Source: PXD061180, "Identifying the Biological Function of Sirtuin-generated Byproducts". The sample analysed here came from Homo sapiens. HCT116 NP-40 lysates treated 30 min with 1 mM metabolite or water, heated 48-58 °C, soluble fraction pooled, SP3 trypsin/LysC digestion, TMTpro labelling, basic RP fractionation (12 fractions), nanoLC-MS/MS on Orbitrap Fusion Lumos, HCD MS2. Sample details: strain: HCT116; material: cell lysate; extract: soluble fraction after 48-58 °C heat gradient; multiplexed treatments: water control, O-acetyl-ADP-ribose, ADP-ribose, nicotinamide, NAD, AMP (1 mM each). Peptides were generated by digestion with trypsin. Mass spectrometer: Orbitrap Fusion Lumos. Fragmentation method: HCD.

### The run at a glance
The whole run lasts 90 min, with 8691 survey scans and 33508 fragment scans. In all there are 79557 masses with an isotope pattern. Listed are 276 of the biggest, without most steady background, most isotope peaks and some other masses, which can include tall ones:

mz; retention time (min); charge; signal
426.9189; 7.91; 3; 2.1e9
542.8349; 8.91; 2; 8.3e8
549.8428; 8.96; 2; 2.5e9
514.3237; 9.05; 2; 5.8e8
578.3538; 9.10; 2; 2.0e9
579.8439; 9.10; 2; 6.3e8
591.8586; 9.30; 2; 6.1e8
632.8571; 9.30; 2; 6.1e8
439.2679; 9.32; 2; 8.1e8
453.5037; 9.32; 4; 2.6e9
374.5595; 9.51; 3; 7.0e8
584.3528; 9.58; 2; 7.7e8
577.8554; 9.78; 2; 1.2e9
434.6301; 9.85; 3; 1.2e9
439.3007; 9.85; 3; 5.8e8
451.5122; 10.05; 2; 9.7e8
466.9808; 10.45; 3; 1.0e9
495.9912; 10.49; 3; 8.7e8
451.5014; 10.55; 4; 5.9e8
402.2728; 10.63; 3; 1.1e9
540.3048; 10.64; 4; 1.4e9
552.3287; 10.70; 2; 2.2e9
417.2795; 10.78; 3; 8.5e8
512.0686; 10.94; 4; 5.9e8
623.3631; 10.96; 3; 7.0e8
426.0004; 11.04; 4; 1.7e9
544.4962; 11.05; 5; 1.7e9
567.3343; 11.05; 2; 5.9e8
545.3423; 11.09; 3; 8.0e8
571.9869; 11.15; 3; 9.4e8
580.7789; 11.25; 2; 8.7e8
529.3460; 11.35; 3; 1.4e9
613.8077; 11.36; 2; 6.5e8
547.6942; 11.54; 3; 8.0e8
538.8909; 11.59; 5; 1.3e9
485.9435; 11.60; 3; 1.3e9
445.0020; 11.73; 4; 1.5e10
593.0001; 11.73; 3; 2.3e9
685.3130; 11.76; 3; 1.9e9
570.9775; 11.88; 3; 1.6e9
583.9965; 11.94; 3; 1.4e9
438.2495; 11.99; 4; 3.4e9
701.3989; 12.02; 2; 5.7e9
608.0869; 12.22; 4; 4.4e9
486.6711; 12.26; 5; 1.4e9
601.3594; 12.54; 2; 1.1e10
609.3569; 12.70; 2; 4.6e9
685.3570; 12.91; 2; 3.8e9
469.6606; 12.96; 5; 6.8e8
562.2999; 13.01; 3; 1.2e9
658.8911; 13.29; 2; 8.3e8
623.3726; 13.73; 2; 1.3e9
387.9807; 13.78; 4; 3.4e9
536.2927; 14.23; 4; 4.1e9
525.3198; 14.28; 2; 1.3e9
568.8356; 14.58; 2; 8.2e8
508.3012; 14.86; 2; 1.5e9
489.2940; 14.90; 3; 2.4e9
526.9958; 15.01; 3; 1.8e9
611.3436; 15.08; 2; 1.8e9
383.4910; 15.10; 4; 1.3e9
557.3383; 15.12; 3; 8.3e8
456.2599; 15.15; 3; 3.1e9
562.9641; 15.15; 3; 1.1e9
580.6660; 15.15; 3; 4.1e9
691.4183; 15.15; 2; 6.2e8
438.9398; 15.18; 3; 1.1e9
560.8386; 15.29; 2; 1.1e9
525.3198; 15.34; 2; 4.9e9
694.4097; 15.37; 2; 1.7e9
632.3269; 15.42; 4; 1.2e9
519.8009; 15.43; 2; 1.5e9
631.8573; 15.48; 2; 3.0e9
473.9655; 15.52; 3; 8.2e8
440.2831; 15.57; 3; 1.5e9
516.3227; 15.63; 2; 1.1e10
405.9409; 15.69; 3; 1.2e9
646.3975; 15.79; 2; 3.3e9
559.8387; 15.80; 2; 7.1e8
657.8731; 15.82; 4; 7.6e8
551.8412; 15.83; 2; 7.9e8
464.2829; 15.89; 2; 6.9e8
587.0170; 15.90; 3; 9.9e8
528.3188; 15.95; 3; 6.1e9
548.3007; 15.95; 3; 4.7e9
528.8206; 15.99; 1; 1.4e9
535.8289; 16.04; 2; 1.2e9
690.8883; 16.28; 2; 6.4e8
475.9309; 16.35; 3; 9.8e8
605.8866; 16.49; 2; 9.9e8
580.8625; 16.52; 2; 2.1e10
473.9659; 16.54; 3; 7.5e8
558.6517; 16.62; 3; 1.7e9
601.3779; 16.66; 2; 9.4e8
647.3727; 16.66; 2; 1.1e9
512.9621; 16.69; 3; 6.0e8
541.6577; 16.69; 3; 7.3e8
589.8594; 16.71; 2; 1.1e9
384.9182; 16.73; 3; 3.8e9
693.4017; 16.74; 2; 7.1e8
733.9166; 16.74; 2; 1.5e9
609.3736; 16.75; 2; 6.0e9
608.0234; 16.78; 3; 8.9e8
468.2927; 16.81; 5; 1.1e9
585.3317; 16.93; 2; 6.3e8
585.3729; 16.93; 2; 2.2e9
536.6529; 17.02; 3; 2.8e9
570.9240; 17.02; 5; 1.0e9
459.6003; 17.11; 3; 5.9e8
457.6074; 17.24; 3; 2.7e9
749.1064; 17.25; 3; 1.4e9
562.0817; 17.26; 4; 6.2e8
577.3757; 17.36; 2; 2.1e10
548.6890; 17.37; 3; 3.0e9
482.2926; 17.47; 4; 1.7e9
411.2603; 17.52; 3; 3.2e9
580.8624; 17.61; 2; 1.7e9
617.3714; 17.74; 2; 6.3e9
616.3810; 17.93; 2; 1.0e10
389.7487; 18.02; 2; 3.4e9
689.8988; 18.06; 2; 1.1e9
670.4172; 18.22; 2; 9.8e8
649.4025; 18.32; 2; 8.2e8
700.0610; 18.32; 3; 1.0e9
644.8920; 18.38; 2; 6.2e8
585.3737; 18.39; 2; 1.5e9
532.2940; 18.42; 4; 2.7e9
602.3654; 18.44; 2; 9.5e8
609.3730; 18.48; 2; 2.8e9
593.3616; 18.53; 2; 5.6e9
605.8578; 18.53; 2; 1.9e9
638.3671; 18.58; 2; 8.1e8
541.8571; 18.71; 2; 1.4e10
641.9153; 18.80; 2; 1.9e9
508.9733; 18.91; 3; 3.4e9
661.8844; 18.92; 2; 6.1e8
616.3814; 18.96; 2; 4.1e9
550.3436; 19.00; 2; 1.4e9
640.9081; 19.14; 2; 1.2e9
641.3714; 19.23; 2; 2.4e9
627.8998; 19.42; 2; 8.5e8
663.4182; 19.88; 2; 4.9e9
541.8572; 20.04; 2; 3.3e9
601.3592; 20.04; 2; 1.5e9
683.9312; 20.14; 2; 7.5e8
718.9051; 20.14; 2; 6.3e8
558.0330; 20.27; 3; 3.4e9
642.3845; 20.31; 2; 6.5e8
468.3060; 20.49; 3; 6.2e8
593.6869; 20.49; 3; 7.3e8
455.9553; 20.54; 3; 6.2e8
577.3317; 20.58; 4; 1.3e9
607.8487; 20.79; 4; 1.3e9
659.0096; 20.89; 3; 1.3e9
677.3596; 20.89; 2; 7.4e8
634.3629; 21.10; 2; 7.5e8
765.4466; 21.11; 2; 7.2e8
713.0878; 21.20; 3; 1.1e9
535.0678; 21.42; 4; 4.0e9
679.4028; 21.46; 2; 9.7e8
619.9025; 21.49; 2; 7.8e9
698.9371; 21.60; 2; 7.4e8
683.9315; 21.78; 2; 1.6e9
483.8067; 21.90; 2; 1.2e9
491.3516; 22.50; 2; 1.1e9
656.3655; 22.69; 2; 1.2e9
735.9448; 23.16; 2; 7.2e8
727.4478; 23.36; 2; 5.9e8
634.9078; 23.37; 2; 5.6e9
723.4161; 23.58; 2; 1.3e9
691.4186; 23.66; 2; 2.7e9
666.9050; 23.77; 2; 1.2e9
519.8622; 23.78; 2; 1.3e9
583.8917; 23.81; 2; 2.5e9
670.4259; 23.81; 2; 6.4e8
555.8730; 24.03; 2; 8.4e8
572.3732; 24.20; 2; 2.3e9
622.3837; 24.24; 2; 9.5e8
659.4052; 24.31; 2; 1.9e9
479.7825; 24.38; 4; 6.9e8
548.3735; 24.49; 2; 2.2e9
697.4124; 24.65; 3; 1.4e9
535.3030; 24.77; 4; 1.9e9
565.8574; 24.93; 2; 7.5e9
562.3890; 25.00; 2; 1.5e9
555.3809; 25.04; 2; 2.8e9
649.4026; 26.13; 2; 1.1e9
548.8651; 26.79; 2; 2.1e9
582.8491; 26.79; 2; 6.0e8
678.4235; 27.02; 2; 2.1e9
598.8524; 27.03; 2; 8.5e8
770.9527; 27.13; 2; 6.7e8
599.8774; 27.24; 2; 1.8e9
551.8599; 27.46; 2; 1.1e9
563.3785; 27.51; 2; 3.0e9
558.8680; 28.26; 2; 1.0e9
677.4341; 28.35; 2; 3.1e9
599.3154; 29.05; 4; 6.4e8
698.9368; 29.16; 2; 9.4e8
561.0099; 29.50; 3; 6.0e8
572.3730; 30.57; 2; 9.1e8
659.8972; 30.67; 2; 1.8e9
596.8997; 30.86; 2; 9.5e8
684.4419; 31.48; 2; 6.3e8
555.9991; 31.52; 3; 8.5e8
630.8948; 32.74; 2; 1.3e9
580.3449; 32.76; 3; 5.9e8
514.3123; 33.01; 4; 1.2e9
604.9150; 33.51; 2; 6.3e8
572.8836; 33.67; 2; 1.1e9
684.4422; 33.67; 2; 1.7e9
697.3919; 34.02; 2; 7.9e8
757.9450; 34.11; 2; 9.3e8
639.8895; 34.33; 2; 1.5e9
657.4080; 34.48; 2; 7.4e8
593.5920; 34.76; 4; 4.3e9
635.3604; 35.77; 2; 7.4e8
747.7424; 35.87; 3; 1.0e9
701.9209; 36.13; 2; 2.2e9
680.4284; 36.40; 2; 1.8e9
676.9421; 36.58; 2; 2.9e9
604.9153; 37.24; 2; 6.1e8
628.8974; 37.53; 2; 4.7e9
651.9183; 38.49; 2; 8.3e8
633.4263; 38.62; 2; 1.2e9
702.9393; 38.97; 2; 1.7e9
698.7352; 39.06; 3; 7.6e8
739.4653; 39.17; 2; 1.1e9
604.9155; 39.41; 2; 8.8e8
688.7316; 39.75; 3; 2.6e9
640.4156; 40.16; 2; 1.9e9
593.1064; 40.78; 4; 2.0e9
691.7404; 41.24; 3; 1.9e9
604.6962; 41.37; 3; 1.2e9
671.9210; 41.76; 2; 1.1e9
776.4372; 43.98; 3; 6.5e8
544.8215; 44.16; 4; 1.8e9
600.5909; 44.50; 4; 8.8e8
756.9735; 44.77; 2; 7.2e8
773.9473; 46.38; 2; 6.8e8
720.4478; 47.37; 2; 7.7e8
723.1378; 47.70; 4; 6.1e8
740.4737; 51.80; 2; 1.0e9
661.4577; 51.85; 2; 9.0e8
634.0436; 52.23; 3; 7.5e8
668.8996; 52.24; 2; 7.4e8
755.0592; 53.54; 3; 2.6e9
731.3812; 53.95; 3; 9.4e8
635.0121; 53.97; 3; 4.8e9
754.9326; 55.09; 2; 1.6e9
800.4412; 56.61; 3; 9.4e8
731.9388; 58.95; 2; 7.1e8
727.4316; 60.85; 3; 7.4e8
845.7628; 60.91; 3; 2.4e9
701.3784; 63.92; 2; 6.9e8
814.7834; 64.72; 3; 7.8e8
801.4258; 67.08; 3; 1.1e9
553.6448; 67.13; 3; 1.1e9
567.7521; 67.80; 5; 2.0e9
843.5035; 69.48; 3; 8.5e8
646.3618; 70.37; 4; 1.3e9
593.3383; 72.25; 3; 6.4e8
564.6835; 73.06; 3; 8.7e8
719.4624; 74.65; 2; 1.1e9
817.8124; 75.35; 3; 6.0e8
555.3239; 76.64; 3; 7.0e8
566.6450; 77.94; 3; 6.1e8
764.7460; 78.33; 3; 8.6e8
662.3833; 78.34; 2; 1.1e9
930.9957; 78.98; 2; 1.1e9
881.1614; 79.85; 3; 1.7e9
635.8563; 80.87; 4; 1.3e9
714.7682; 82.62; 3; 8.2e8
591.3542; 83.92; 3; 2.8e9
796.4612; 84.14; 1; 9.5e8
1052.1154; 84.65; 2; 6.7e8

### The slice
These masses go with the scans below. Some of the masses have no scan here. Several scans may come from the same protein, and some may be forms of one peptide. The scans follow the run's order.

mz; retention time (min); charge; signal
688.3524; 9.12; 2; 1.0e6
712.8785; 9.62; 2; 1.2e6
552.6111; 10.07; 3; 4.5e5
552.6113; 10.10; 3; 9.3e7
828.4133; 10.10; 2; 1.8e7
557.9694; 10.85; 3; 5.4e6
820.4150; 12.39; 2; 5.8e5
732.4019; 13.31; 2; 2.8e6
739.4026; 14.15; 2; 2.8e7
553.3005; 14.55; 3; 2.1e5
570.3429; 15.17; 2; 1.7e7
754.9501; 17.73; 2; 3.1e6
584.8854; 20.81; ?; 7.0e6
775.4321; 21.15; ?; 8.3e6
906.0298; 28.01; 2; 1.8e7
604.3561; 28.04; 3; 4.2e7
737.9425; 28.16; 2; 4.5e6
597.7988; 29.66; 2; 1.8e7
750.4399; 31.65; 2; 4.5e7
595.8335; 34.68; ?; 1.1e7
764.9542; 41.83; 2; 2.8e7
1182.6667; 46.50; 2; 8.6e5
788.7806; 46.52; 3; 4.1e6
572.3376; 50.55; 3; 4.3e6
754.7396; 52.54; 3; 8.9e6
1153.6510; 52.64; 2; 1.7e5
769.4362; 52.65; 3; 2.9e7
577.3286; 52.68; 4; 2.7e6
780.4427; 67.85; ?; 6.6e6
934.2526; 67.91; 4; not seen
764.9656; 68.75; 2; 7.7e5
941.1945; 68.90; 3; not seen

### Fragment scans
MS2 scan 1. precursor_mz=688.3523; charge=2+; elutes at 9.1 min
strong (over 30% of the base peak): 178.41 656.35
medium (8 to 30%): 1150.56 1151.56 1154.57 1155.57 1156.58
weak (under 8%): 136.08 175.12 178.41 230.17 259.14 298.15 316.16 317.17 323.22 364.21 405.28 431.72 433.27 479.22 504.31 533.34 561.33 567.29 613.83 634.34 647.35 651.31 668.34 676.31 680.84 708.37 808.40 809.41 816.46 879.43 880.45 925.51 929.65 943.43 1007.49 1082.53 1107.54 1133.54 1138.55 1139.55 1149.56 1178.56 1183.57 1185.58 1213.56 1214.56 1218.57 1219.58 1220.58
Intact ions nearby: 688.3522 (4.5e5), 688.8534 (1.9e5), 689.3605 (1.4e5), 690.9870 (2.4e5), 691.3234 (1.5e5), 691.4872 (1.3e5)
Putative IDs:
- [TMTpro]-QSGMTAYGTR: 85%
Explained peaks:
| m/z | ion |
|---|---|
| 567.29 | y5 |
| 433.27 | b1 |
| 175.12 | y1 |
| 259.14 | y2-NH3 |
| 880.45 | b6 |
| 1082.53 | b8-H2O |
| 405.28 | a1 |
| 668.34 | y6 |
| 479.22 | y4-NH3 |
| 943.43 | y9 |
| 316.16 | y3-NH3 |
| 708.37 | b4 |
| 136.08 | immonium Y |
| 651.31 | y6-NH3 |
| 1183.57 | b9-H2O |
| 809.41 | b5 |

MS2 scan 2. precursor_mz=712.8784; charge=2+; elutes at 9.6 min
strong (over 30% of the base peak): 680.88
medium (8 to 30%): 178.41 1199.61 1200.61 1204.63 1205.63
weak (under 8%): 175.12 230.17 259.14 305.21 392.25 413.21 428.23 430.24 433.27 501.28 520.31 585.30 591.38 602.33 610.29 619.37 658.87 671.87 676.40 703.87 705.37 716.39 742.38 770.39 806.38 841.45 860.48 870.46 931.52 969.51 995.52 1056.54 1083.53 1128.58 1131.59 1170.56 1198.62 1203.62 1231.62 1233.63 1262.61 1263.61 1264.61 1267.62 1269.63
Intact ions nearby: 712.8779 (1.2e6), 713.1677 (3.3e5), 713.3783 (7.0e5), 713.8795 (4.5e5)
Putative IDs:
- [TMTpro]-SQVGM[Oxidation]TAPGTR: 90%
Explained peaks:
| m/z | ion |
|---|---|
| 680.88 | prec-CH4SO^2 |
| 501.28 | y5 |
| 413.21 | y4-NH3 |
| 430.24 | y4 |
| 591.38 | a3 |
| 931.52 | b7-CH4SO |
| 742.38 | y8-CH4SO |
| 619.37 | b3 |
| 392.25 | b1 |
| 520.31 | b2 |
| 175.12 | y1 |
| 1131.59 | b9-H2O |
| 995.52 | b7 |
| 969.51 | y10-CH4SO |
| 585.30 | y6-NH3 |
| 841.45 | y9-CH4SO |
| 703.87 | prec-H2O^2 |
| 305.21 | cleaved tag |
| 676.40 | b4 |
| 860.48 | b6-CH4SO |
| 806.38 | y8 |
| 602.33 | y6 |
| 259.14 | y2-NH3 |

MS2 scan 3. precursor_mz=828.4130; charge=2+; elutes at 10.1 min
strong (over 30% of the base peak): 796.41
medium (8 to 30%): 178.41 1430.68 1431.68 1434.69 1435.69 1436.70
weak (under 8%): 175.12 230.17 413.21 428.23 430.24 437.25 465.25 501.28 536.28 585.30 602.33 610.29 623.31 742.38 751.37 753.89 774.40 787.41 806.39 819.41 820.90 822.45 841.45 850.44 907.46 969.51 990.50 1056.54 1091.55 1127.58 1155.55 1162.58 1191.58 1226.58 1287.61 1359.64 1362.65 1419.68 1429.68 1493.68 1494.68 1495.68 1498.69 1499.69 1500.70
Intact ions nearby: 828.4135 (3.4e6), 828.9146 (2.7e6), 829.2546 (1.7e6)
Compared with scan 2, this peptide measures about 231.07 Da heavier. The peaks in common include that scan's y1, y4, y5, y6 and y8. Shifted by that mass: scan 2's b1 to 623.31 (b3 here), b2 to 751.37 (b4 here), b3 to 850.44 (b5 here), b4 to 907.46 (b6 here), b7 to 1226.58 (b9 here).
Putative IDs:
- [TMTpro]-C[Carbamidomethyl]ASQVGM[Oxidation]TAPGTR: 99%
Explained peaks:
| m/z | ion |
|---|---|
| 796.41 | prec-CH4SO^2 |
| 413.21 | y4-NH3 |
| 501.28 | y5 |
| 430.24 | y4 |
| 850.44 | b5 |
| 465.25 | b1 |
| 751.37 | b4 |
| 742.38 | y8-CH4SO |
| 1127.58 | y12-CH4SO |
| 175.12 | y1 |
| 1056.54 | y11-CH4SO |
| 822.45 | a5 |
| 1162.58 | b9-CH4SO |
| 536.28 | b2 |
| 1226.58 | b9 |
| 1362.65 | b11-H2O |
| 623.31 | b3 |
| 907.46 | b6 |
| 602.33 | y6 |
| 585.30 | y6-NH3 |
| 806.39 | y8 |
| 819.41 | prec-H2O^2 |
| 1191.58 | y12 |
| 437.25 | a1 |
| 841.45 | y9-CH4SO |
| 1091.55 | b8-CH4SO |
| 969.51 | y10-CH4SO |
| 1155.55 | b8 |
| 990.50 | b7-CH4SO |

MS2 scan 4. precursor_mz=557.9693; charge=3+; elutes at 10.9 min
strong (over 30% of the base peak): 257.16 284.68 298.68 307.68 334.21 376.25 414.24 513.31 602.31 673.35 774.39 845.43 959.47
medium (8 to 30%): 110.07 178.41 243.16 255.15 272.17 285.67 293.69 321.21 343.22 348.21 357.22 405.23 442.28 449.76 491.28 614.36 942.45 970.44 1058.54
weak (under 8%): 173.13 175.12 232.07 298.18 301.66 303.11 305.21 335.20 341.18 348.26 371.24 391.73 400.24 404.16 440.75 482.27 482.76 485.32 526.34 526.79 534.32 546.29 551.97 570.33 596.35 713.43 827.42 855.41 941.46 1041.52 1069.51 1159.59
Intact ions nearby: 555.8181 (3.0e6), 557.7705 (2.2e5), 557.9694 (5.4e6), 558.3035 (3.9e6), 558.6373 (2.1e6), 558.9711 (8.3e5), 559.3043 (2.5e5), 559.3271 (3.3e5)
Putative IDs:
- [TMTpro]-AHTVNATAC[Carbamidomethyl]AVPR: 99%
Explained peaks:
| m/z | ion |
|---|---|
| 959.47 | y9 |
| 298.68 | b3-H2O^2 |
| 307.68 | b3^2 |
| 257.16 | b2^2 |
| 774.39 | y7 |
| 673.35 | y6 |
| 845.43 | y8 |
| 376.25 | b1 |
| 414.24 | b5^2 |
| 513.31 | b2 |
| 602.31 | y5 |
| 1058.54 | y10 |
| 272.17 | y2 |
| 449.76 | b6^2 |
| 110.07 | immonium H |
| 255.15 | y2-NH3 |
| 442.28 | y4 |
| 405.23 | b5-H2O^2 |
| 348.21 | b4-H2O^2 |
| 491.28 | b7-H2O^2 |
| 614.36 | b3 |
| 357.22 | b4^2 |
| 942.45 | y9-NH3 |
| 1159.59 | y11 |
| 596.35 | b3-H2O |
| 485.32 | a2 |
| 371.24 | y3 |
| 941.46 | y9-H2O |
| 713.43 | b4 |
| 440.75 | b6-H2O^2 |
| 175.12 | y1 |
| 348.26 | a1 |
| 303.11 | AC[Carbamidomethyl]A internal |
| 551.97 | prec-H2O^3 |
| 1041.52 | y10-NH3 |
| 404.16 | ATAC[Carbamidomethyl] internal |
| 232.07 | AC[Carbamidomethyl] internal |
| 526.79 | b8-H2O^2 |
| 827.42 | y8-H2O |
| 301.66 | y5^2 |
| 305.21 | cleaved tag |

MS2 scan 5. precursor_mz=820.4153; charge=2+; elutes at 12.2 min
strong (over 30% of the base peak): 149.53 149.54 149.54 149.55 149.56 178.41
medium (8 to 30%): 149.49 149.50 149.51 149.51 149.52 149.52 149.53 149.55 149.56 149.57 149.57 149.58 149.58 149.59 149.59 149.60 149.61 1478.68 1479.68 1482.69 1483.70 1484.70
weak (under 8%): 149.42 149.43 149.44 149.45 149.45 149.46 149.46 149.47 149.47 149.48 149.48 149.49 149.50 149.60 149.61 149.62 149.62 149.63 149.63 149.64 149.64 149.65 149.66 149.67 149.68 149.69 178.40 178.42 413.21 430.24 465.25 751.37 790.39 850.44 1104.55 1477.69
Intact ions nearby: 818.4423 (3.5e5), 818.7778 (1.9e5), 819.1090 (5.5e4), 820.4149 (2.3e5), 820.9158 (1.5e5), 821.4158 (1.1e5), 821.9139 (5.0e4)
Against scan 3, this peptide measures about 16.00 Da lighter. The peaks in common include that scan's b1, b4, b5 and y4. Shifted by that mass: that scan's y8 to 790.39.
Putative IDs:
- [TMTpro]-C[Carbamidomethyl]ASQVGMTAPGTR: 90%
Explained peaks:
| m/z | ion |
|---|---|
| 413.21 | y4-NH3 |
| 430.24 | y4 |
| 790.39 | y8 |
| 751.37 | b4 |
| 1104.55 | y11 |
| 850.44 | b5 |
| 465.25 | b1 |

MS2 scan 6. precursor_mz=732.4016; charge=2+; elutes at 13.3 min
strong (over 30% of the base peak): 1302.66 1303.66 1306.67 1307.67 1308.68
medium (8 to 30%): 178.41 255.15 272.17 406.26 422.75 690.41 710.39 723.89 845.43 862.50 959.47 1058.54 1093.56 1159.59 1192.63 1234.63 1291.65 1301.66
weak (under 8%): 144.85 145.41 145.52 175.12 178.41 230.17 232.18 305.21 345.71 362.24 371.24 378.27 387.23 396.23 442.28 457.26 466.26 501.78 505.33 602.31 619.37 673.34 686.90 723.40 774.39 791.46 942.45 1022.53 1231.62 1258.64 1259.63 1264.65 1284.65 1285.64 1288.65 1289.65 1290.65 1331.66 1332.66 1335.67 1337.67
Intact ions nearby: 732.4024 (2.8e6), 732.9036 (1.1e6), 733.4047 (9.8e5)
Against scan 4, the neutral mass is about 208.10 Da lighter. The peaks in common include that scan's y3, y4, y5, y6, y7, y8, y9 and y10. Shifted by that mass: that scan's b3 to 406.26 (b1 here), b4 to 505.33 (b2 here).
Putative IDs:
- [TMTpro]-TVNATAC[Carbamidomethyl]AVPR: 99%
Explained peaks:
| m/z | ion |
|---|---|
| 1058.54 | y10 |
| 959.47 | y9 |
| 406.26 | b1 |
| 272.17 | y2 |
| 255.15 | y2-NH3 |
| 1093.56 | b8 |
| 1192.63 | b9 |
| 862.50 | b6 |
| 723.89 | prec-NH3^2 |
| 690.41 | b4 |
| 845.43 | y8 |
| 619.37 | b3 |
| 505.33 | b2 |
| 723.40 | prec-H2O^2 |
| 1022.53 | b7 |
| 774.39 | y7 |
| 791.46 | b5 |
| 175.12 | y1 |
| 305.21 | cleaved tag |
| 673.34 | y6 |
| 942.45 | y9-NH3 |
| 371.24 | y3 |
| 442.28 | y4 |
| 602.31 | y5 |
| 378.27 | a1 |

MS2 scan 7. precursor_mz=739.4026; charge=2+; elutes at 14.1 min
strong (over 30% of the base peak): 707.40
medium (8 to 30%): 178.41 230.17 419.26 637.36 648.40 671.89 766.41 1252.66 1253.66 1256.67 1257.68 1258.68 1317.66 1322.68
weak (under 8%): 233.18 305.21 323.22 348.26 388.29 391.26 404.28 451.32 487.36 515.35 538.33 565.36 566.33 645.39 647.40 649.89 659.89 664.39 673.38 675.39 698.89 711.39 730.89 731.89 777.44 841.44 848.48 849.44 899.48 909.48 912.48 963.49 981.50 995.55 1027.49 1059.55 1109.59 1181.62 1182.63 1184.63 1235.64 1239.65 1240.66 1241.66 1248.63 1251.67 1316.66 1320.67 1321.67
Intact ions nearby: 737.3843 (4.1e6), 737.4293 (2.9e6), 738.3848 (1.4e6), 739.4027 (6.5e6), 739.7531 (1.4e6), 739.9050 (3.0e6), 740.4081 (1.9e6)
Putative IDs:
- [TMTpro]-NFAEM[Oxidation]NK[TMTpro]: 85%
Explained peaks:
| m/z | ion |
|---|---|
| 707.40 | prec-CH4SO^2 |
| 766.41 | b4 |
| 419.26 | b1 |
| 637.36 | b3 |
| 648.40 | y3-CH4SO |
| 566.33 | b2 |
| 305.21 | cleaved tag |
| 538.33 | a2 |
| 451.32 | y1 |
| 848.48 | y5-CH4SO |
| 565.36 | y2 |
| 995.55 | y6-CH4SO |
| 777.44 | y4-CH4SO |
| 849.44 | b5-CH4SO |
| 963.49 | b6-CH4SO |
| 730.89 | prec-NH3^2 |
| 391.26 | a1 |
| 1059.55 | y6 |
| 912.48 | y5 |
| 841.44 | y4 |
| 1027.49 | b6 |

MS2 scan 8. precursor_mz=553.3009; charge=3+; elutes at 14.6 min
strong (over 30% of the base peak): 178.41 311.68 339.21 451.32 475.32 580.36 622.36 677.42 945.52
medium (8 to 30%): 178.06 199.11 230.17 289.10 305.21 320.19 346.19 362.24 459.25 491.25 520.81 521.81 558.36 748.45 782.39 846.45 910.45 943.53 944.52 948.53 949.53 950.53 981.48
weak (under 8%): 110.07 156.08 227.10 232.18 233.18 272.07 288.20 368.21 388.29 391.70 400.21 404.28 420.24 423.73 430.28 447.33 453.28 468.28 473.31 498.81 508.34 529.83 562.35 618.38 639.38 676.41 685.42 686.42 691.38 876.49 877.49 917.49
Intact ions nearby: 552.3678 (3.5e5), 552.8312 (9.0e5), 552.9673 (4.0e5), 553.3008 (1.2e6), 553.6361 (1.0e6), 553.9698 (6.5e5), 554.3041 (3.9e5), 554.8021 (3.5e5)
Putative IDs:
- [TMTpro]-GLM[Oxidation]C[Carbamidomethyl]QAPEK[TMTpro]: 99%
Explained peaks:
| m/z | ion |
|---|---|
| 677.42 | y3 |
| 622.36 | b3 |
| 475.32 | b2 |
| 451.32 | y1 |
| 339.21 | y3^2 |
| 580.36 | y2 |
| 289.10 | C[Carbamidomethyl]Q internal |
| 748.45 | y4 |
| 558.36 | b3-CH4SO |
| 305.21 | cleaved tag |
| 782.39 | b4 |
| 910.45 | b5 |
| 199.11 | PE-CO internal |
| 362.24 | b1 |
| 846.45 | b5-CH4SO |
| 981.48 | b6 |
| 562.35 | y2-H2O |
| 917.49 | b6-CH4SO |
| 227.10 | PE internal |
| 447.33 | a2 |

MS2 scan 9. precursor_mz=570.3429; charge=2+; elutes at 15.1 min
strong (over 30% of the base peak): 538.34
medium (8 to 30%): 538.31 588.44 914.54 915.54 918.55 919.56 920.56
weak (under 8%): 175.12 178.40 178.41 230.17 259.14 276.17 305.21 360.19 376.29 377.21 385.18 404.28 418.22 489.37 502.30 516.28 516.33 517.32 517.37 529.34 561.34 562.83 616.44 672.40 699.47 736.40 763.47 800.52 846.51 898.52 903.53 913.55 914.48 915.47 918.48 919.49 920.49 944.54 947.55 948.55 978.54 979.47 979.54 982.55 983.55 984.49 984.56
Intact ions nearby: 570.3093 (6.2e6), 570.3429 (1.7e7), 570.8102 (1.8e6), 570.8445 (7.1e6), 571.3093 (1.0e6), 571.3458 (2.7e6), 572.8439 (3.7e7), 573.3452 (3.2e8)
Putative IDs:
- [TMTpro]-VIVM[Oxidation]TTR: 99%
Explained peaks:
| m/z | ion |
|---|---|
| 538.34 | prec-CH4SO^2 |
| 588.44 | a3 |
| 404.28 | b1 |
| 616.44 | b3 |
| 517.37 | b2 |
| 175.12 | y1 |
| 376.29 | a1 |
| 259.14 | y2-NH3 |
| 672.40 | y6-CH4SO |
| 360.19 | y3-NH3 |
| 699.47 | b4-CH4SO |
| 846.51 | b5-H2O |
| 276.17 | y2 |
| 489.37 | a2 |
| 305.21 | cleaved tag |
| 763.47 | b4 |
| 377.21 | y3 |
| 561.34 | prec-H2O^2 |
| 736.40 | y6 |
| 947.55 | b6-H2O |
| 800.52 | b5-CH4SO |

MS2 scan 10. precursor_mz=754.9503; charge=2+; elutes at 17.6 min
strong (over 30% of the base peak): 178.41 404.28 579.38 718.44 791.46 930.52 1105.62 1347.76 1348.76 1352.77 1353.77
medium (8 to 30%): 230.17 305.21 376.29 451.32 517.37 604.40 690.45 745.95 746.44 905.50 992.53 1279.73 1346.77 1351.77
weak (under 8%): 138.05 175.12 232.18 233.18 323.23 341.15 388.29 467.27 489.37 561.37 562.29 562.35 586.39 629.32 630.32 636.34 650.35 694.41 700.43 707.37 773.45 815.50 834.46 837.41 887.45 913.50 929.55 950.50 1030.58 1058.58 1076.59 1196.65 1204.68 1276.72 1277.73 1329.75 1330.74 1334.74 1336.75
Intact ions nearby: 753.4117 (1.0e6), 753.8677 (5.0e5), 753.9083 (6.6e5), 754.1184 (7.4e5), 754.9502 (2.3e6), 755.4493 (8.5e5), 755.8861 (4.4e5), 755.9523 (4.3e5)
Putative IDs:
- [TMTpro]-VLSNPDQK[TMTpro]: 99%
Explained peaks:
| m/z | ion |
|---|---|
| 791.46 | y4 |
| 404.28 | b1 |
| 718.44 | b4 |
| 579.38 | y2 |
| 1105.62 | y7 |
| 930.52 | b6 |
| 992.53 | y6 |
| 517.37 | b2 |
| 451.32 | y1 |
| 305.21 | cleaved tag |
| 604.40 | b3 |
| 746.44 | prec-NH3^2 |
| 376.29 | a1 |
| 905.50 | y5 |
| 745.95 | prec-H2O^2 |
| 690.45 | a4 |
| 1058.58 | b7 |
| 700.43 | b4-H2O |
| 562.35 | y2-NH3 |
| 694.41 | y3 |
| 815.50 | b5 |
| 561.37 | y2-H2O |
| 586.39 | b3-H2O |
| 489.37 | a2 |
| 773.45 | y4-H2O |
| 1030.58 | a7 |
| 913.50 | b6-NH3 |
| 341.15 | PDQ internal |

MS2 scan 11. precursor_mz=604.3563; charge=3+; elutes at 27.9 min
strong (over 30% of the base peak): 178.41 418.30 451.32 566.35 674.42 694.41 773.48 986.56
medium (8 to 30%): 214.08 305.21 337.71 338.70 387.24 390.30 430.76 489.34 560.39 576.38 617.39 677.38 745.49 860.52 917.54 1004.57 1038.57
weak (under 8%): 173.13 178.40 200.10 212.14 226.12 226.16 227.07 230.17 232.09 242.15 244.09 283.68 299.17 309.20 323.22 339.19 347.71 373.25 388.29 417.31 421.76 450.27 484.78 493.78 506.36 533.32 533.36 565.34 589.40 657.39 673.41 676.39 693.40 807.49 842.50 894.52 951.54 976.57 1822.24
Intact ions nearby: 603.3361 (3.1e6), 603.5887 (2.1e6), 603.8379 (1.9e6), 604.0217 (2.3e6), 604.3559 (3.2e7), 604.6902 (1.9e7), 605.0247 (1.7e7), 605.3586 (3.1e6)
Putative IDs:
- [TMTpro]-IAQGVSGSIQDK[TMTpro]: 99%
Explained peaks:
| m/z | ion |
|---|---|
| 418.30 | b1 |
| 674.42 | b4 |
| 694.41 | y3 |
| 566.35 | y2 |
| 451.32 | y1 |
| 986.56 | b8-H2O |
| 773.48 | b5 |
| 617.39 | b3 |
| 677.38 | y3-NH3 |
| 338.70 | y3-H2O^2 |
| 489.34 | b2 |
| 1004.57 | b8 |
| 305.21 | cleaved tag |
| 390.30 | a1 |
| 745.49 | a5 |
| 860.52 | b6 |
| 214.08 | SGS-H2O internal |
| 1038.57 | y7 |
| 917.54 | b7 |
| 807.49 | y4 |
| 676.39 | y3-H2O |
| 951.54 | y6 |
| 232.09 | SGS internal |
| 976.57 | a8 |
| 242.15 | IQ internal |
| 347.71 | y3^2 |
| 894.52 | y5 |
| 226.16 | y1^2 |
| 339.19 | y3-NH3^2 |
| 657.39 | b4-NH3 |
| 283.68 | y2^2 |
| 589.40 | a3 |
| 842.50 | b6-H2O |
| 200.10 | AQ internal |
| 244.09 | QD internal |

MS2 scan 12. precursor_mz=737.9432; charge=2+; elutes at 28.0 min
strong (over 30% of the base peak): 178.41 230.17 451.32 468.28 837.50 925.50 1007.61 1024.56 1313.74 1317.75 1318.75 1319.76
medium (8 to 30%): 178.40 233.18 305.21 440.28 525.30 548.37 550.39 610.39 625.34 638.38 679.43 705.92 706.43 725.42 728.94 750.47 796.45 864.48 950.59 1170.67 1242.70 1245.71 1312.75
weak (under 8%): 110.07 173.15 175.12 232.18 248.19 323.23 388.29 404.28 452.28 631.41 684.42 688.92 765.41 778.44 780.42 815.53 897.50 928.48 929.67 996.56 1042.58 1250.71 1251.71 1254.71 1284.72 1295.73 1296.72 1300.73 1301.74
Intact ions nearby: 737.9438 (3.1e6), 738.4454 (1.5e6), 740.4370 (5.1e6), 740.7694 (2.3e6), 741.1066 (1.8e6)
Putative IDs:
- [TMTpro]-YGLSAEVK[TMTpro]: 99%
Explained peaks:
| m/z | ion |
|---|---|
| 925.50 | b6 |
| 451.32 | y1 |
| 1024.56 | b7 |
| 837.50 | y5 |
| 1007.61 | y7 |
| 468.28 | b1 |
| 550.39 | y2 |
| 638.38 | b3 |
| 725.42 | b4 |
| 305.21 | cleaved tag |
| 796.45 | b5 |
| 750.47 | y4 |
| 525.30 | b2 |
| 679.43 | y3 |
| 440.28 | a1 |
| 950.59 | y6 |
| 610.39 | a3 |
| 728.94 | prec-H2O^2 |
| 996.56 | a7 |
| 778.44 | b5-H2O |
| 897.50 | a6 |

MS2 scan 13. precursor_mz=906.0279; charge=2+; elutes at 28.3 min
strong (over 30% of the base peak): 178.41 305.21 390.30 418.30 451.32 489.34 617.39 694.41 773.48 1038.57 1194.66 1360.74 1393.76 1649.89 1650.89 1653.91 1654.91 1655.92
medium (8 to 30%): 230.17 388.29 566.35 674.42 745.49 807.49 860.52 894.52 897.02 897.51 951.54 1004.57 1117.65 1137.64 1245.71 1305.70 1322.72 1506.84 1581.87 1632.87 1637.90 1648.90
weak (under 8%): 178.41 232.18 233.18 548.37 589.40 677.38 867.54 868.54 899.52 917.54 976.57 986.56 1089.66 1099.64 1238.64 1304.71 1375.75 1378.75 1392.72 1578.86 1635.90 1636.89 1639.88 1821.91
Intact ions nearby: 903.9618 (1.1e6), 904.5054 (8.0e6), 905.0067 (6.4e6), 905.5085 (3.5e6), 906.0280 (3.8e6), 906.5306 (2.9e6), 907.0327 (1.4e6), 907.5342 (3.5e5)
The same neutral mass as scan 11, in a different charge state and at about the same time. Recurring here: that scan's b8, y1, y2, y3, y4, y5, y6 and y7.
Putative IDs:
- [TMTpro]-IAQGVSGSIQDK[TMTpro]: 99%
Explained peaks:
| m/z | ion |
|---|---|
| 418.30 | b1 |
| 451.32 | y1 |
| 1038.57 | y7 |
| 1393.76 | y11 |
| 1360.74 | b11 |
| 773.48 | b5 |
| 1194.66 | y9 |
| 489.34 | b2 |
| 694.41 | y3 |
| 305.21 | cleaved tag |
| 617.39 | b3 |
| 390.30 | a1 |
| 674.42 | b4 |
| 951.54 | y6 |
| 566.35 | y2 |
| 1004.57 | b8 |
| 860.52 | b6 |
| 897.02 | prec-H2O^2 |
| 1117.65 | b9 |
| 1322.72 | y10 |
| 807.49 | y4 |
| 1245.71 | b10 |
| 745.49 | a5 |
| 1305.70 | y10-NH3 |
| 894.52 | y5 |
| 1137.64 | y8 |
| 917.54 | b7 |
| 1099.64 | b9-H2O |
| 589.40 | a3 |
| 1089.66 | a9 |
| 677.38 | y3-NH3 |
| 1304.71 | y10-H2O |
| 986.56 | b8-H2O |
| 976.57 | a8 |
| 1375.75 | y11-H2O |
| 899.52 | b7-H2O |

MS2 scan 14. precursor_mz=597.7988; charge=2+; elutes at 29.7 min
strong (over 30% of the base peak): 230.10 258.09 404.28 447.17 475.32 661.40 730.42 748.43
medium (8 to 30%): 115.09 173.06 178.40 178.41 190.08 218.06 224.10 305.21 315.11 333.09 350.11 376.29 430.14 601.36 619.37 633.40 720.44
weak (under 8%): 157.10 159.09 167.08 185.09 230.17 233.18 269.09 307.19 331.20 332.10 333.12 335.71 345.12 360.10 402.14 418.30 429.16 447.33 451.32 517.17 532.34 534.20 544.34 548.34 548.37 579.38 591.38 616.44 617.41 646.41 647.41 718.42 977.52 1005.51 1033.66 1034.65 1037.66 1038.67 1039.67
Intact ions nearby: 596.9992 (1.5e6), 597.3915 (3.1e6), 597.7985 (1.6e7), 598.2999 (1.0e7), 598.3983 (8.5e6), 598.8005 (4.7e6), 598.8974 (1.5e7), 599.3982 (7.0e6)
Putative IDs:
- [TMTpro]-VAWSPC[Carbamidomethyl]GN: 99%
Explained peaks:
| m/z | ion |
|---|---|
| 748.43 | b4 |
| 475.32 | b2 |
| 661.40 | b3 |
| 447.17 | y4 |
| 404.28 | b1 |
| 258.09 | PC[Carbamidomethyl] internal |
| 730.42 | b4-H2O |
| 230.10 | PC[Carbamidomethyl]-CO internal |
| 350.11 | y3 |
| 633.40 | a3 |
| 173.06 | y2-NH3 |
| 430.14 | y4-NH3 |
| 720.44 | a4 |
| 315.11 | PC[Carbamidomethyl]G internal |
| 376.29 | a1 |
| 190.08 | y2 |
| 218.06 | C[Carbamidomethyl]G internal |
| 305.21 | cleaved tag |
| 333.09 | y3-NH3 |
| 534.20 | y5 |
| 1005.51 | b6 |
| 977.52 | a6 |
| 167.08 | SP-H2O internal |
| 332.10 | y3-H2O |
| 157.10 | SP-CO internal |
| 429.16 | y4-H2O |
| 447.33 | a2 |
| 345.12 | SPC[Carbamidomethyl] internal |
| 185.09 | SP internal |
| 402.14 | SPC[Carbamidomethyl]G internal |
| 159.09 | immonium W |
| 517.17 | y5-NH3 |

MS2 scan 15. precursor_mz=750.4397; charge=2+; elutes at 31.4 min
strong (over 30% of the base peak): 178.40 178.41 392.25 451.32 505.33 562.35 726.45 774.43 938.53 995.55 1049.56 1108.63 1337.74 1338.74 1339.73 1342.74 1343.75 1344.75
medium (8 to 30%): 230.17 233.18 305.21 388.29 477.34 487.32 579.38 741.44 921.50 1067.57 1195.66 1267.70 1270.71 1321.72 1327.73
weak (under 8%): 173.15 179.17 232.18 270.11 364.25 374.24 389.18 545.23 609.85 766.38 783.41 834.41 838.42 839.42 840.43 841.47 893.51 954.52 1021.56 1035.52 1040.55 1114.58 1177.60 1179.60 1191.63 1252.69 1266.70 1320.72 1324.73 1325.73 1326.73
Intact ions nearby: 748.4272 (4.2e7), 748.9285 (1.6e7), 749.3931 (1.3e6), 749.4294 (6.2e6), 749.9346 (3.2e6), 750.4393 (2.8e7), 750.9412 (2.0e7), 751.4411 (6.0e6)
Putative IDs:
- [TMTpro]-SIGPDFQK[TMTpro]: 99%
Explained peaks:
| m/z | ion |
|---|---|
| 995.55 | y6 |
| 392.25 | b1 |
| 726.45 | y3 |
| 774.43 | b5 |
| 451.32 | y1 |
| 938.53 | y5 |
| 505.33 | b2 |
| 562.35 | b3 |
| 1108.63 | y7 |
| 1049.56 | b7 |
| 305.21 | cleaved tag |
| 921.50 | b6 |
| 579.38 | y2 |
| 477.34 | a2 |
| 741.44 | prec-H2O^2 |
| 487.32 | b2-H2O |
| 364.25 | a1 |
| 841.47 | y4 |
| 893.51 | a6 |
| 1021.56 | a7 |
| 270.11 | GPD internal |

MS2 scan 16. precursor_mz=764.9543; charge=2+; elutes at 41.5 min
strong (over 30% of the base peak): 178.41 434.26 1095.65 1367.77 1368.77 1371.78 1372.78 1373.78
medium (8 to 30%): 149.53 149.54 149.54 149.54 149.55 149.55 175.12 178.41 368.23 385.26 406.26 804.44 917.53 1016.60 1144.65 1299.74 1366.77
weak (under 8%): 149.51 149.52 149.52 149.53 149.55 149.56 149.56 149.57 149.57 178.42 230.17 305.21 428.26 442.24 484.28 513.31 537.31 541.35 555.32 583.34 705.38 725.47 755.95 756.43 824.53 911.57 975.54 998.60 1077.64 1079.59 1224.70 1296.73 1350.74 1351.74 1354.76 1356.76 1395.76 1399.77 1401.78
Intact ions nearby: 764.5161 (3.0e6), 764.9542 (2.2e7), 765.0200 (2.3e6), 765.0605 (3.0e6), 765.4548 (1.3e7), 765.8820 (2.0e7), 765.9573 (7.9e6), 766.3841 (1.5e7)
Putative IDs:
- [TMTpro]-EPSSVLVQPLR: 99%
Explained peaks:
| m/z | ion |
|---|---|
| 1095.65 | y10 |
| 434.26 | b1 |
| 917.53 | b6 |
| 1016.60 | b7 |
| 175.12 | y1 |
| 804.44 | b5 |
| 368.23 | y3-NH3 |
| 406.26 | a1 |
| 1144.65 | b8 |
| 385.26 | y3 |
| 755.95 | prec-H2O^2 |
| 305.21 | cleaved tag |
| 911.57 | y8 |
| 705.38 | b4 |
| 725.47 | y6 |
| 583.34 | PSSVLV internal |
| 998.60 | y9 |
| 513.31 | y4 |
| 824.53 | y7 |
| 1077.64 | y10-H2O |
| 484.28 | PSSVL internal |

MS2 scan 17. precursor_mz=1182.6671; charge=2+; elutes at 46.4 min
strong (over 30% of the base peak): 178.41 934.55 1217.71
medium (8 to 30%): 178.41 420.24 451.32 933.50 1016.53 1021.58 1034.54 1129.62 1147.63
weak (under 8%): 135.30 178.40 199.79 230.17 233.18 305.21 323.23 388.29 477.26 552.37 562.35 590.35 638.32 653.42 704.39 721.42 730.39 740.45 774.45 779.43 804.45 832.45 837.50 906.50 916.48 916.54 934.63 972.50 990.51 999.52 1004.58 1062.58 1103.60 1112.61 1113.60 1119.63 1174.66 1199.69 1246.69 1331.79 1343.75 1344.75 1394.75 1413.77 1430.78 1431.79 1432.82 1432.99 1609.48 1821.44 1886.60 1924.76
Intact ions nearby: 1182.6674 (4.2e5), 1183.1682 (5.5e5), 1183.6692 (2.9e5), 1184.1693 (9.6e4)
Putative IDs:
- [TMTpro]-DGLNQTTIPVSPPSTTK[TMTpro]: 99%
Explained peaks:
| m/z | ion |
|---|---|
| 934.55 | y6 |
| 1217.71 | y9 |
| 1147.63 | b8 |
| 1034.54 | b7 |
| 1129.62 | b8-H2O |
| 1021.58 | y7 |
| 1016.53 | b7-H2O |
| 420.24 | b1 |
| 933.50 | b6 |
| 451.32 | y1 |
| 837.50 | y5 |
| 832.45 | b5 |
| 1119.63 | a8 |
| 1344.75 | b10 13C |
| 704.39 | b4 |
| 552.37 | y2 |
| 1343.75 | b10 |
| 590.35 | b3 |
| 653.42 | y3 |
| 1431.79 | b11 13C |
| 1430.78 | b11 |
| 1199.69 | y9-H2O |
| 740.45 | y4 |
| 562.35 | a3 |
| 916.54 | y6-H2O |
| 477.26 | b2 |
| 305.21 | cleaved tag |
| 804.45 | a5 |
| 916.48 | b6-NH3 |

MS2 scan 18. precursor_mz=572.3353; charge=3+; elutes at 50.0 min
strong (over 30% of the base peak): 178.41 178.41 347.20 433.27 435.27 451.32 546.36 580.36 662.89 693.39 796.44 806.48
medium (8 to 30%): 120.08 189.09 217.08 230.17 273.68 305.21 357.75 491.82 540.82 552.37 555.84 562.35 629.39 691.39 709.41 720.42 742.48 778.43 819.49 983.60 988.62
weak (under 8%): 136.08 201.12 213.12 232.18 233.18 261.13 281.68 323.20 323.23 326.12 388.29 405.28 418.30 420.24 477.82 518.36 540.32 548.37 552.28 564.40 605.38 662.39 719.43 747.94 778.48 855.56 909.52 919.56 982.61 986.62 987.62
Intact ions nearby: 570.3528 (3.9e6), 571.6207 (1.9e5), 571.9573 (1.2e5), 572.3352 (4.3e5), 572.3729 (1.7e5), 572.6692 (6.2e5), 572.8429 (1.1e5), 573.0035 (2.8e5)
Putative IDs:
- [TMTpro]-QLM[Oxidation]LLSEEK[TMTpro]: 99%
Explained peaks:
| m/z | ion |
|---|---|
| 546.36 | b2 |
| 451.32 | y1 |
| 693.39 | b3 |
| 796.44 | y4 |
| 806.48 | b4 |
| 580.36 | y2 |
| 433.27 | b1 |
| 709.41 | y3 |
| 305.21 | cleaved tag |
| 629.39 | b3-CH4SO |
| 742.48 | b4-CH4SO |
| 562.35 | y2-H2O |
| 217.08 | SE internal |
| 778.43 | y4-H2O |
| 691.39 | y3-H2O |
| 189.09 | SE-CO internal |
| 909.52 | y5 |
| 778.48 | a4 |
| 919.56 | b5 |
| 201.12 | LS internal |
| 281.68 | y2-H2O^2 |
| 518.36 | a2 |
| 261.13 | LM[Oxidation] internal |
| 405.28 | a1 |
| 855.56 | b5-CH4SO |

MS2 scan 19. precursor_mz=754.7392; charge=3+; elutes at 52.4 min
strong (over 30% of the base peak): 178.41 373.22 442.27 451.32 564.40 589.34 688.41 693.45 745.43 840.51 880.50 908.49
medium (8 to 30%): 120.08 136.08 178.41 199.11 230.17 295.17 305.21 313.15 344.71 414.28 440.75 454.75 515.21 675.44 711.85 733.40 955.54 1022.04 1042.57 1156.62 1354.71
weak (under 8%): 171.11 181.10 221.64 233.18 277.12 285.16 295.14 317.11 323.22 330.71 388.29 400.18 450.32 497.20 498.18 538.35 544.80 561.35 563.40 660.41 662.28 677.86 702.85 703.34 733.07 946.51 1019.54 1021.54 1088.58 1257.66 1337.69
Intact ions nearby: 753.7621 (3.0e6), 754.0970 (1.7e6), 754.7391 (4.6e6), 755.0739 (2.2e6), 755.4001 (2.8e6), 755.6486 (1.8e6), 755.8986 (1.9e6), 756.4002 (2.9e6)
Putative IDs:
- [TMTpro]-HFVGYPTNSDFELK[TMTpro]: 99%
Explained peaks:
| m/z | ion |
|---|---|
| 908.49 | b5 |
| 451.32 | y1 |
| 564.40 | y2 |
| 373.22 | b4^2 |
| 442.27 | b1 |
| 745.43 | b4 |
| 880.50 | a5 |
| 589.34 | b2 |
| 840.51 | y4 |
| 693.45 | y3 |
| 688.41 | b3 |
| 120.08 | immonium F |
| 515.21 | PTNSD internal |
| 295.17 | b2^2 |
| 1042.57 | y6 |
| 955.54 | y5 |
| 675.44 | y3-H2O |
| 454.75 | b5^2 |
| 136.08 | immonium Y |
| 711.85 | b10^2 |
| 1354.71 | y9 |
| 305.21 | cleaved tag |
| 1156.62 | y7 |
| 344.71 | b3^2 |
| 313.15 | PTN internal |
| 414.28 | a1 |
| 199.11 | PT internal |
| 295.14 | PTN-H2O internal |
| 561.35 | a2 |
| 171.11 | PT-CO internal |
| 677.86 | y9^2 |
| 181.10 | PT-H2O internal |
| 1257.66 | y8 |
| 317.11 | NSD internal |
| 544.80 | b7-H2O^2 |
| 703.34 | b10-NH3^2 |
| 277.12 | FE internal |
| 660.41 | a3 |
| 662.28 | PTNSDF internal |
| 400.18 | PTNS internal |
| 702.85 | b10-H2O^2 |
| 221.64 | b1^2 |
| 1088.58 | b7-H2O |
| 1337.69 | y9-NH3 |

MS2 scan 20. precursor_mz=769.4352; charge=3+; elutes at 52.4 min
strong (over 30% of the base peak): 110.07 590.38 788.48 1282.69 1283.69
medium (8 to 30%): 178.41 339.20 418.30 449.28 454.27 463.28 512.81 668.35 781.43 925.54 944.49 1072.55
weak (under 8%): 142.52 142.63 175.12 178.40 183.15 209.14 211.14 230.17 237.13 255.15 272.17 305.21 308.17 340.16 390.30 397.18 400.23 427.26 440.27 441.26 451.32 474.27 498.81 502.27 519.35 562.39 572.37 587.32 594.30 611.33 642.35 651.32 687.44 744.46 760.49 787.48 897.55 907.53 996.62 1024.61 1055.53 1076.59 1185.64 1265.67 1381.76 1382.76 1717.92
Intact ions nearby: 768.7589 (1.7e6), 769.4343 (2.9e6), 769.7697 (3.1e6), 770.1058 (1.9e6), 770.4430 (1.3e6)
Putative IDs:
- [TMTpro]-ITAPTHVPLQYIGPNQPR: 99%
Explained peaks:
| m/z | ion |
|---|---|
| 1283.69 | y11 13C |
| 1282.69 | y11 |
| 788.48 | b5 |
| 110.07 | immonium H |
| 590.38 | b3 |
| 463.28 | b6^2 |
| 668.35 | y6 |
| 944.49 | y8 |
| 454.27 | b6-H2O^2 |
| 925.54 | b6 |
| 781.43 | y7 |
| 1072.55 | y9 |
| 339.20 | PLQ internal |
| 512.81 | b7^2 |
| 418.30 | b1 |
| 183.15 | PL-CO internal |
| 519.35 | b2 |
| 1382.76 | y12 13C |
| 1185.64 | y10 |
| 1381.76 | y12 |
| 611.33 | y5 |
| 1024.61 | b7 |
| 897.55 | a6 |
| 502.27 | PLQY internal |
| 272.17 | y2 |
| 1055.53 | y9-NH3 |
| 1265.67 | y11-NH3 |
| 760.49 | a5 |
| 651.32 | y6-NH3 |
| 211.14 | PL internal |
| 996.62 | a7 |
| 209.14 | HV-CO internal |
| 572.37 | b3-H2O |
| 687.44 | b4 |
| 907.53 | b6-H2O |
| 305.21 | cleaved tag |
| 237.13 | HV internal |
| 255.15 | y2-NH3 |
| 594.30 | y5-NH3 |
| 340.16 | PNQ internal |
| 175.12 | y1 |
| 397.18 | GPNQ internal |
| 390.30 | a1 |
| 400.23 | y3 |
| 562.39 | a3 |

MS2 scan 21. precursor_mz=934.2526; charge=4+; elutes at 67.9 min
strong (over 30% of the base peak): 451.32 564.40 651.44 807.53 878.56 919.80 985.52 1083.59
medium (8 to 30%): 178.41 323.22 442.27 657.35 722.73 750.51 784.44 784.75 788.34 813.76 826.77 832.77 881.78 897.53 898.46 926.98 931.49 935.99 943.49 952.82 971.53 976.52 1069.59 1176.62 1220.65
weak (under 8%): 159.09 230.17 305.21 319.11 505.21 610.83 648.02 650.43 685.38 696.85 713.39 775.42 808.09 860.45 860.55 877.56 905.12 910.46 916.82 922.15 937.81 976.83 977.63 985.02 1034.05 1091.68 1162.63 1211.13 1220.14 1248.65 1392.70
Putative IDs: not identified

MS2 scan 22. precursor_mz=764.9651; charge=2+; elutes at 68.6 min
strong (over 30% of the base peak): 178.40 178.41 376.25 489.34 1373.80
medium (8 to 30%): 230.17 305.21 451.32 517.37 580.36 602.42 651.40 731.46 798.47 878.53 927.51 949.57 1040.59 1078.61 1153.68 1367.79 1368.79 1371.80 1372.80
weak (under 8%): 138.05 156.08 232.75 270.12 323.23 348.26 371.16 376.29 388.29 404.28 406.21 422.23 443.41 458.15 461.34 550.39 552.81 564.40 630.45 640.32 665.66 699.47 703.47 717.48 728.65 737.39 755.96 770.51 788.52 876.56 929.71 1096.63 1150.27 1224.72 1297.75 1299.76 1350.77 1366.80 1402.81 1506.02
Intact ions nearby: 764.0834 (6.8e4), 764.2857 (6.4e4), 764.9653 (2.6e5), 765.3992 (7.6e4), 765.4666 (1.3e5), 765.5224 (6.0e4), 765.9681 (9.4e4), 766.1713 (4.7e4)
Putative IDs:
- [TMTpro]-AILEFAEK[TMTpro]: 99%
Explained peaks:
| m/z | ion |
|---|---|
| 376.25 | b1 |
| 489.34 | b2 |
| 451.32 | y1 |
| 731.46 | b4 |
| 798.47 | y4 |
| 602.42 | b3 |
| 878.53 | b5 |
| 949.57 | b6 |
| 1040.59 | y6 |
| 1078.61 | b7 |
| 305.21 | cleaved tag |
| 927.51 | y5 |
| 651.40 | y3 |
| 1153.68 | y7 |
| 580.36 | y2 |
| 755.96 | prec-H2O^2 |
| 348.26 | a1 |
| 461.34 | a2 |
| 703.47 | a4 |

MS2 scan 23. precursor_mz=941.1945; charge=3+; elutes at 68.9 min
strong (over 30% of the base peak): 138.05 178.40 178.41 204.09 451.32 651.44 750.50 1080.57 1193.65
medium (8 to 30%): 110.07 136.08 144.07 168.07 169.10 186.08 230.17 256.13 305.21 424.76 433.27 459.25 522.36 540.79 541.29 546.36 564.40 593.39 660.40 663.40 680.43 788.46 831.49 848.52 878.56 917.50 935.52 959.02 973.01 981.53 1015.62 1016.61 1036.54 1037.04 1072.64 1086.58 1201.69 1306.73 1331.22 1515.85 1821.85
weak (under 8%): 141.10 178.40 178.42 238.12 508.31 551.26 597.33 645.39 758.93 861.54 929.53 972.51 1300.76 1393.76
Putative IDs:
- [TMTpro]-QINQEYLISQVEGHQVSLK[TMTpro]: 99%
Explained peaks:
| m/z | ion |
|---|---|
| 451.32 | y1 |
| 651.44 | y3 |
| 1193.65 | b7 |
| 1080.57 | b6 |
| 750.50 | y4 |
| 917.50 | b5 |
| 1306.73 | b8 |
| 878.56 | y5 |
| 1072.64 | y7 |
| 433.27 | b1 |
| 1037.04 | b15^2 13C |
| 546.36 | b2 |
| 1515.85 | y11 |
| 136.08 | immonium Y |
| 1201.69 | y8 |
| 564.40 | y2 |
| 935.52 | prec-NH3^3 |
| 788.46 | b4 |
| 660.40 | b3 |
| 1015.62 | y6 |
| 973.01 | b14^2 13C |
| 305.21 | cleaved tag |
| 110.07 | immonium H |
| 1036.54 | b15^2 |
| 1393.76 | b9 |
| 1300.76 | y9 |
| 508.31 | y6^2 |
| 972.51 | b14^2 |
| 861.54 | y5-NH3 |

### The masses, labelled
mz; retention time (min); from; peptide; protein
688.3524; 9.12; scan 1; [TMTpro]-QSGMTAYGTR; CNN2
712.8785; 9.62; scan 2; [TMTpro]-SQVGM[Oxidation]TAPGTR; CNN2
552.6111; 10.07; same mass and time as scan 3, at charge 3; [TMTpro]-C[Carbamidomethyl]ASQVGM[Oxidation]TAPGTR; CNN2
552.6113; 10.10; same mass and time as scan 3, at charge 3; [TMTpro]-C[Carbamidomethyl]ASQVGM[Oxidation]TAPGTR; CNN2
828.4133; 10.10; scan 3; [TMTpro]-C[Carbamidomethyl]ASQVGM[Oxidation]TAPGTR; CNN2
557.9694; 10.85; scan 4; [TMTpro]-AHTVNATAC[Carbamidomethyl]AVPR; SARS2
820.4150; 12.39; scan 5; [TMTpro]-C[Carbamidomethyl]ASQVGMTAPGTR; CNN2
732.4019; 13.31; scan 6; [TMTpro]-TVNATAC[Carbamidomethyl]AVPR; SARS2
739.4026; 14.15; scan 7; [TMTpro]-NFAEM[Oxidation]NK[TMTpro]; VPS35
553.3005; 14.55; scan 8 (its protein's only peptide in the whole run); [TMTpro]-GLM[Oxidation]C[Carbamidomethyl]QAPEK[TMTpro]; FLRT3 (rests on one peptide)
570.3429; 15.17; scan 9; [TMTpro]-VIVM[Oxidation]TTR; PTPN9 (or a close relative)
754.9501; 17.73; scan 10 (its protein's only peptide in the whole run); [TMTpro]-VLSNPDQK[TMTpro]; NFIX (or a close relative) (rests on one peptide)
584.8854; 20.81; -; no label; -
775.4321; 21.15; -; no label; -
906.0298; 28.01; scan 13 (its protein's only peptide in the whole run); [TMTpro]-IAQGVSGSIQDK[TMTpro]; IMPDH1 (rests on one peptide)
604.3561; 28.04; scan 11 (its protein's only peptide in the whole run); [TMTpro]-IAQGVSGSIQDK[TMTpro]; IMPDH1 (rests on one peptide)
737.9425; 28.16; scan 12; [TMTpro]-YGLSAEVK[TMTpro]; CNN2 (or a close relative)
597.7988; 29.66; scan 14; [TMTpro]-VAWSPC[Carbamidomethyl]GN; CIAO1
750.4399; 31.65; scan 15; [TMTpro]-SIGPDFQK[TMTpro]; CNN2
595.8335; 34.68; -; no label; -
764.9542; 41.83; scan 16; [TMTpro]-EPSSVLVQPLR; LARP4
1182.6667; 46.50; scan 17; [TMTpro]-DGLNQTTIPVSPPSTTK[TMTpro]; LARP4
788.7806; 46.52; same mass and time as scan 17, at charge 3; [TMTpro]-DGLNQTTIPVSPPSTTK[TMTpro]; LARP4
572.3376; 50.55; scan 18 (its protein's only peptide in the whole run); [TMTpro]-QLM[Oxidation]LLSEEK[TMTpro]; HOOK2 (rests on one peptide)
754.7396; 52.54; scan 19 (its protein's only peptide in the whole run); [TMTpro]-HFVGYPTNSDFELK[TMTpro]; PTGR1 (rests on one peptide)
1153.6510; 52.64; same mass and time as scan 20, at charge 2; [TMTpro]-ITAPTHVPLQYIGPNQPR; SARS2
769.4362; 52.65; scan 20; [TMTpro]-ITAPTHVPLQYIGPNQPR; SARS2
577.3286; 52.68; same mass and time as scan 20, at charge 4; [TMTpro]-ITAPTHVPLQYIGPNQPR; SARS2
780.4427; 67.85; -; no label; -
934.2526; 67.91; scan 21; no label; -
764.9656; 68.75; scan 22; [TMTpro]-AILEFAEK[TMTpro]; PTPN9
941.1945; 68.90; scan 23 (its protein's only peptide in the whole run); [TMTpro]-QINQEYLISQVEGHQVSLK[TMTpro]; TPRKB (rests on one peptide)

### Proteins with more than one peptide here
- Scans 1, 2, 3, 5, 12 and 15: 5 peptides of Calponin-2 (CNN2, Q99439). These scans cover residues 12-19, 45-52, 178-187 and 215-227 of its 309 residues. 1 of the peptides could also come from a close relative.
- Scans 4, 6 and 20: 3 peptides of Serine--tRNA ligase, mitochondrial (SARS2, Q9NP81). These scans cover residues 447-459 and 490-507 of its 518 residues.
- Scans 9 and 22: 2 peptides of Tyrosine-protein phosphatase non-receptor type 9 (PTPN9, P43378). These scans cover residues 397-403 and 570-577 of its 593 residues. 1 of the peptides could also come from a close relative.
- Scans 16 and 17: 2 peptides of La-related protein 4 (LARP4, Q71RC2). These scans cover residues 573-589 and 629-639 of its 724 residues.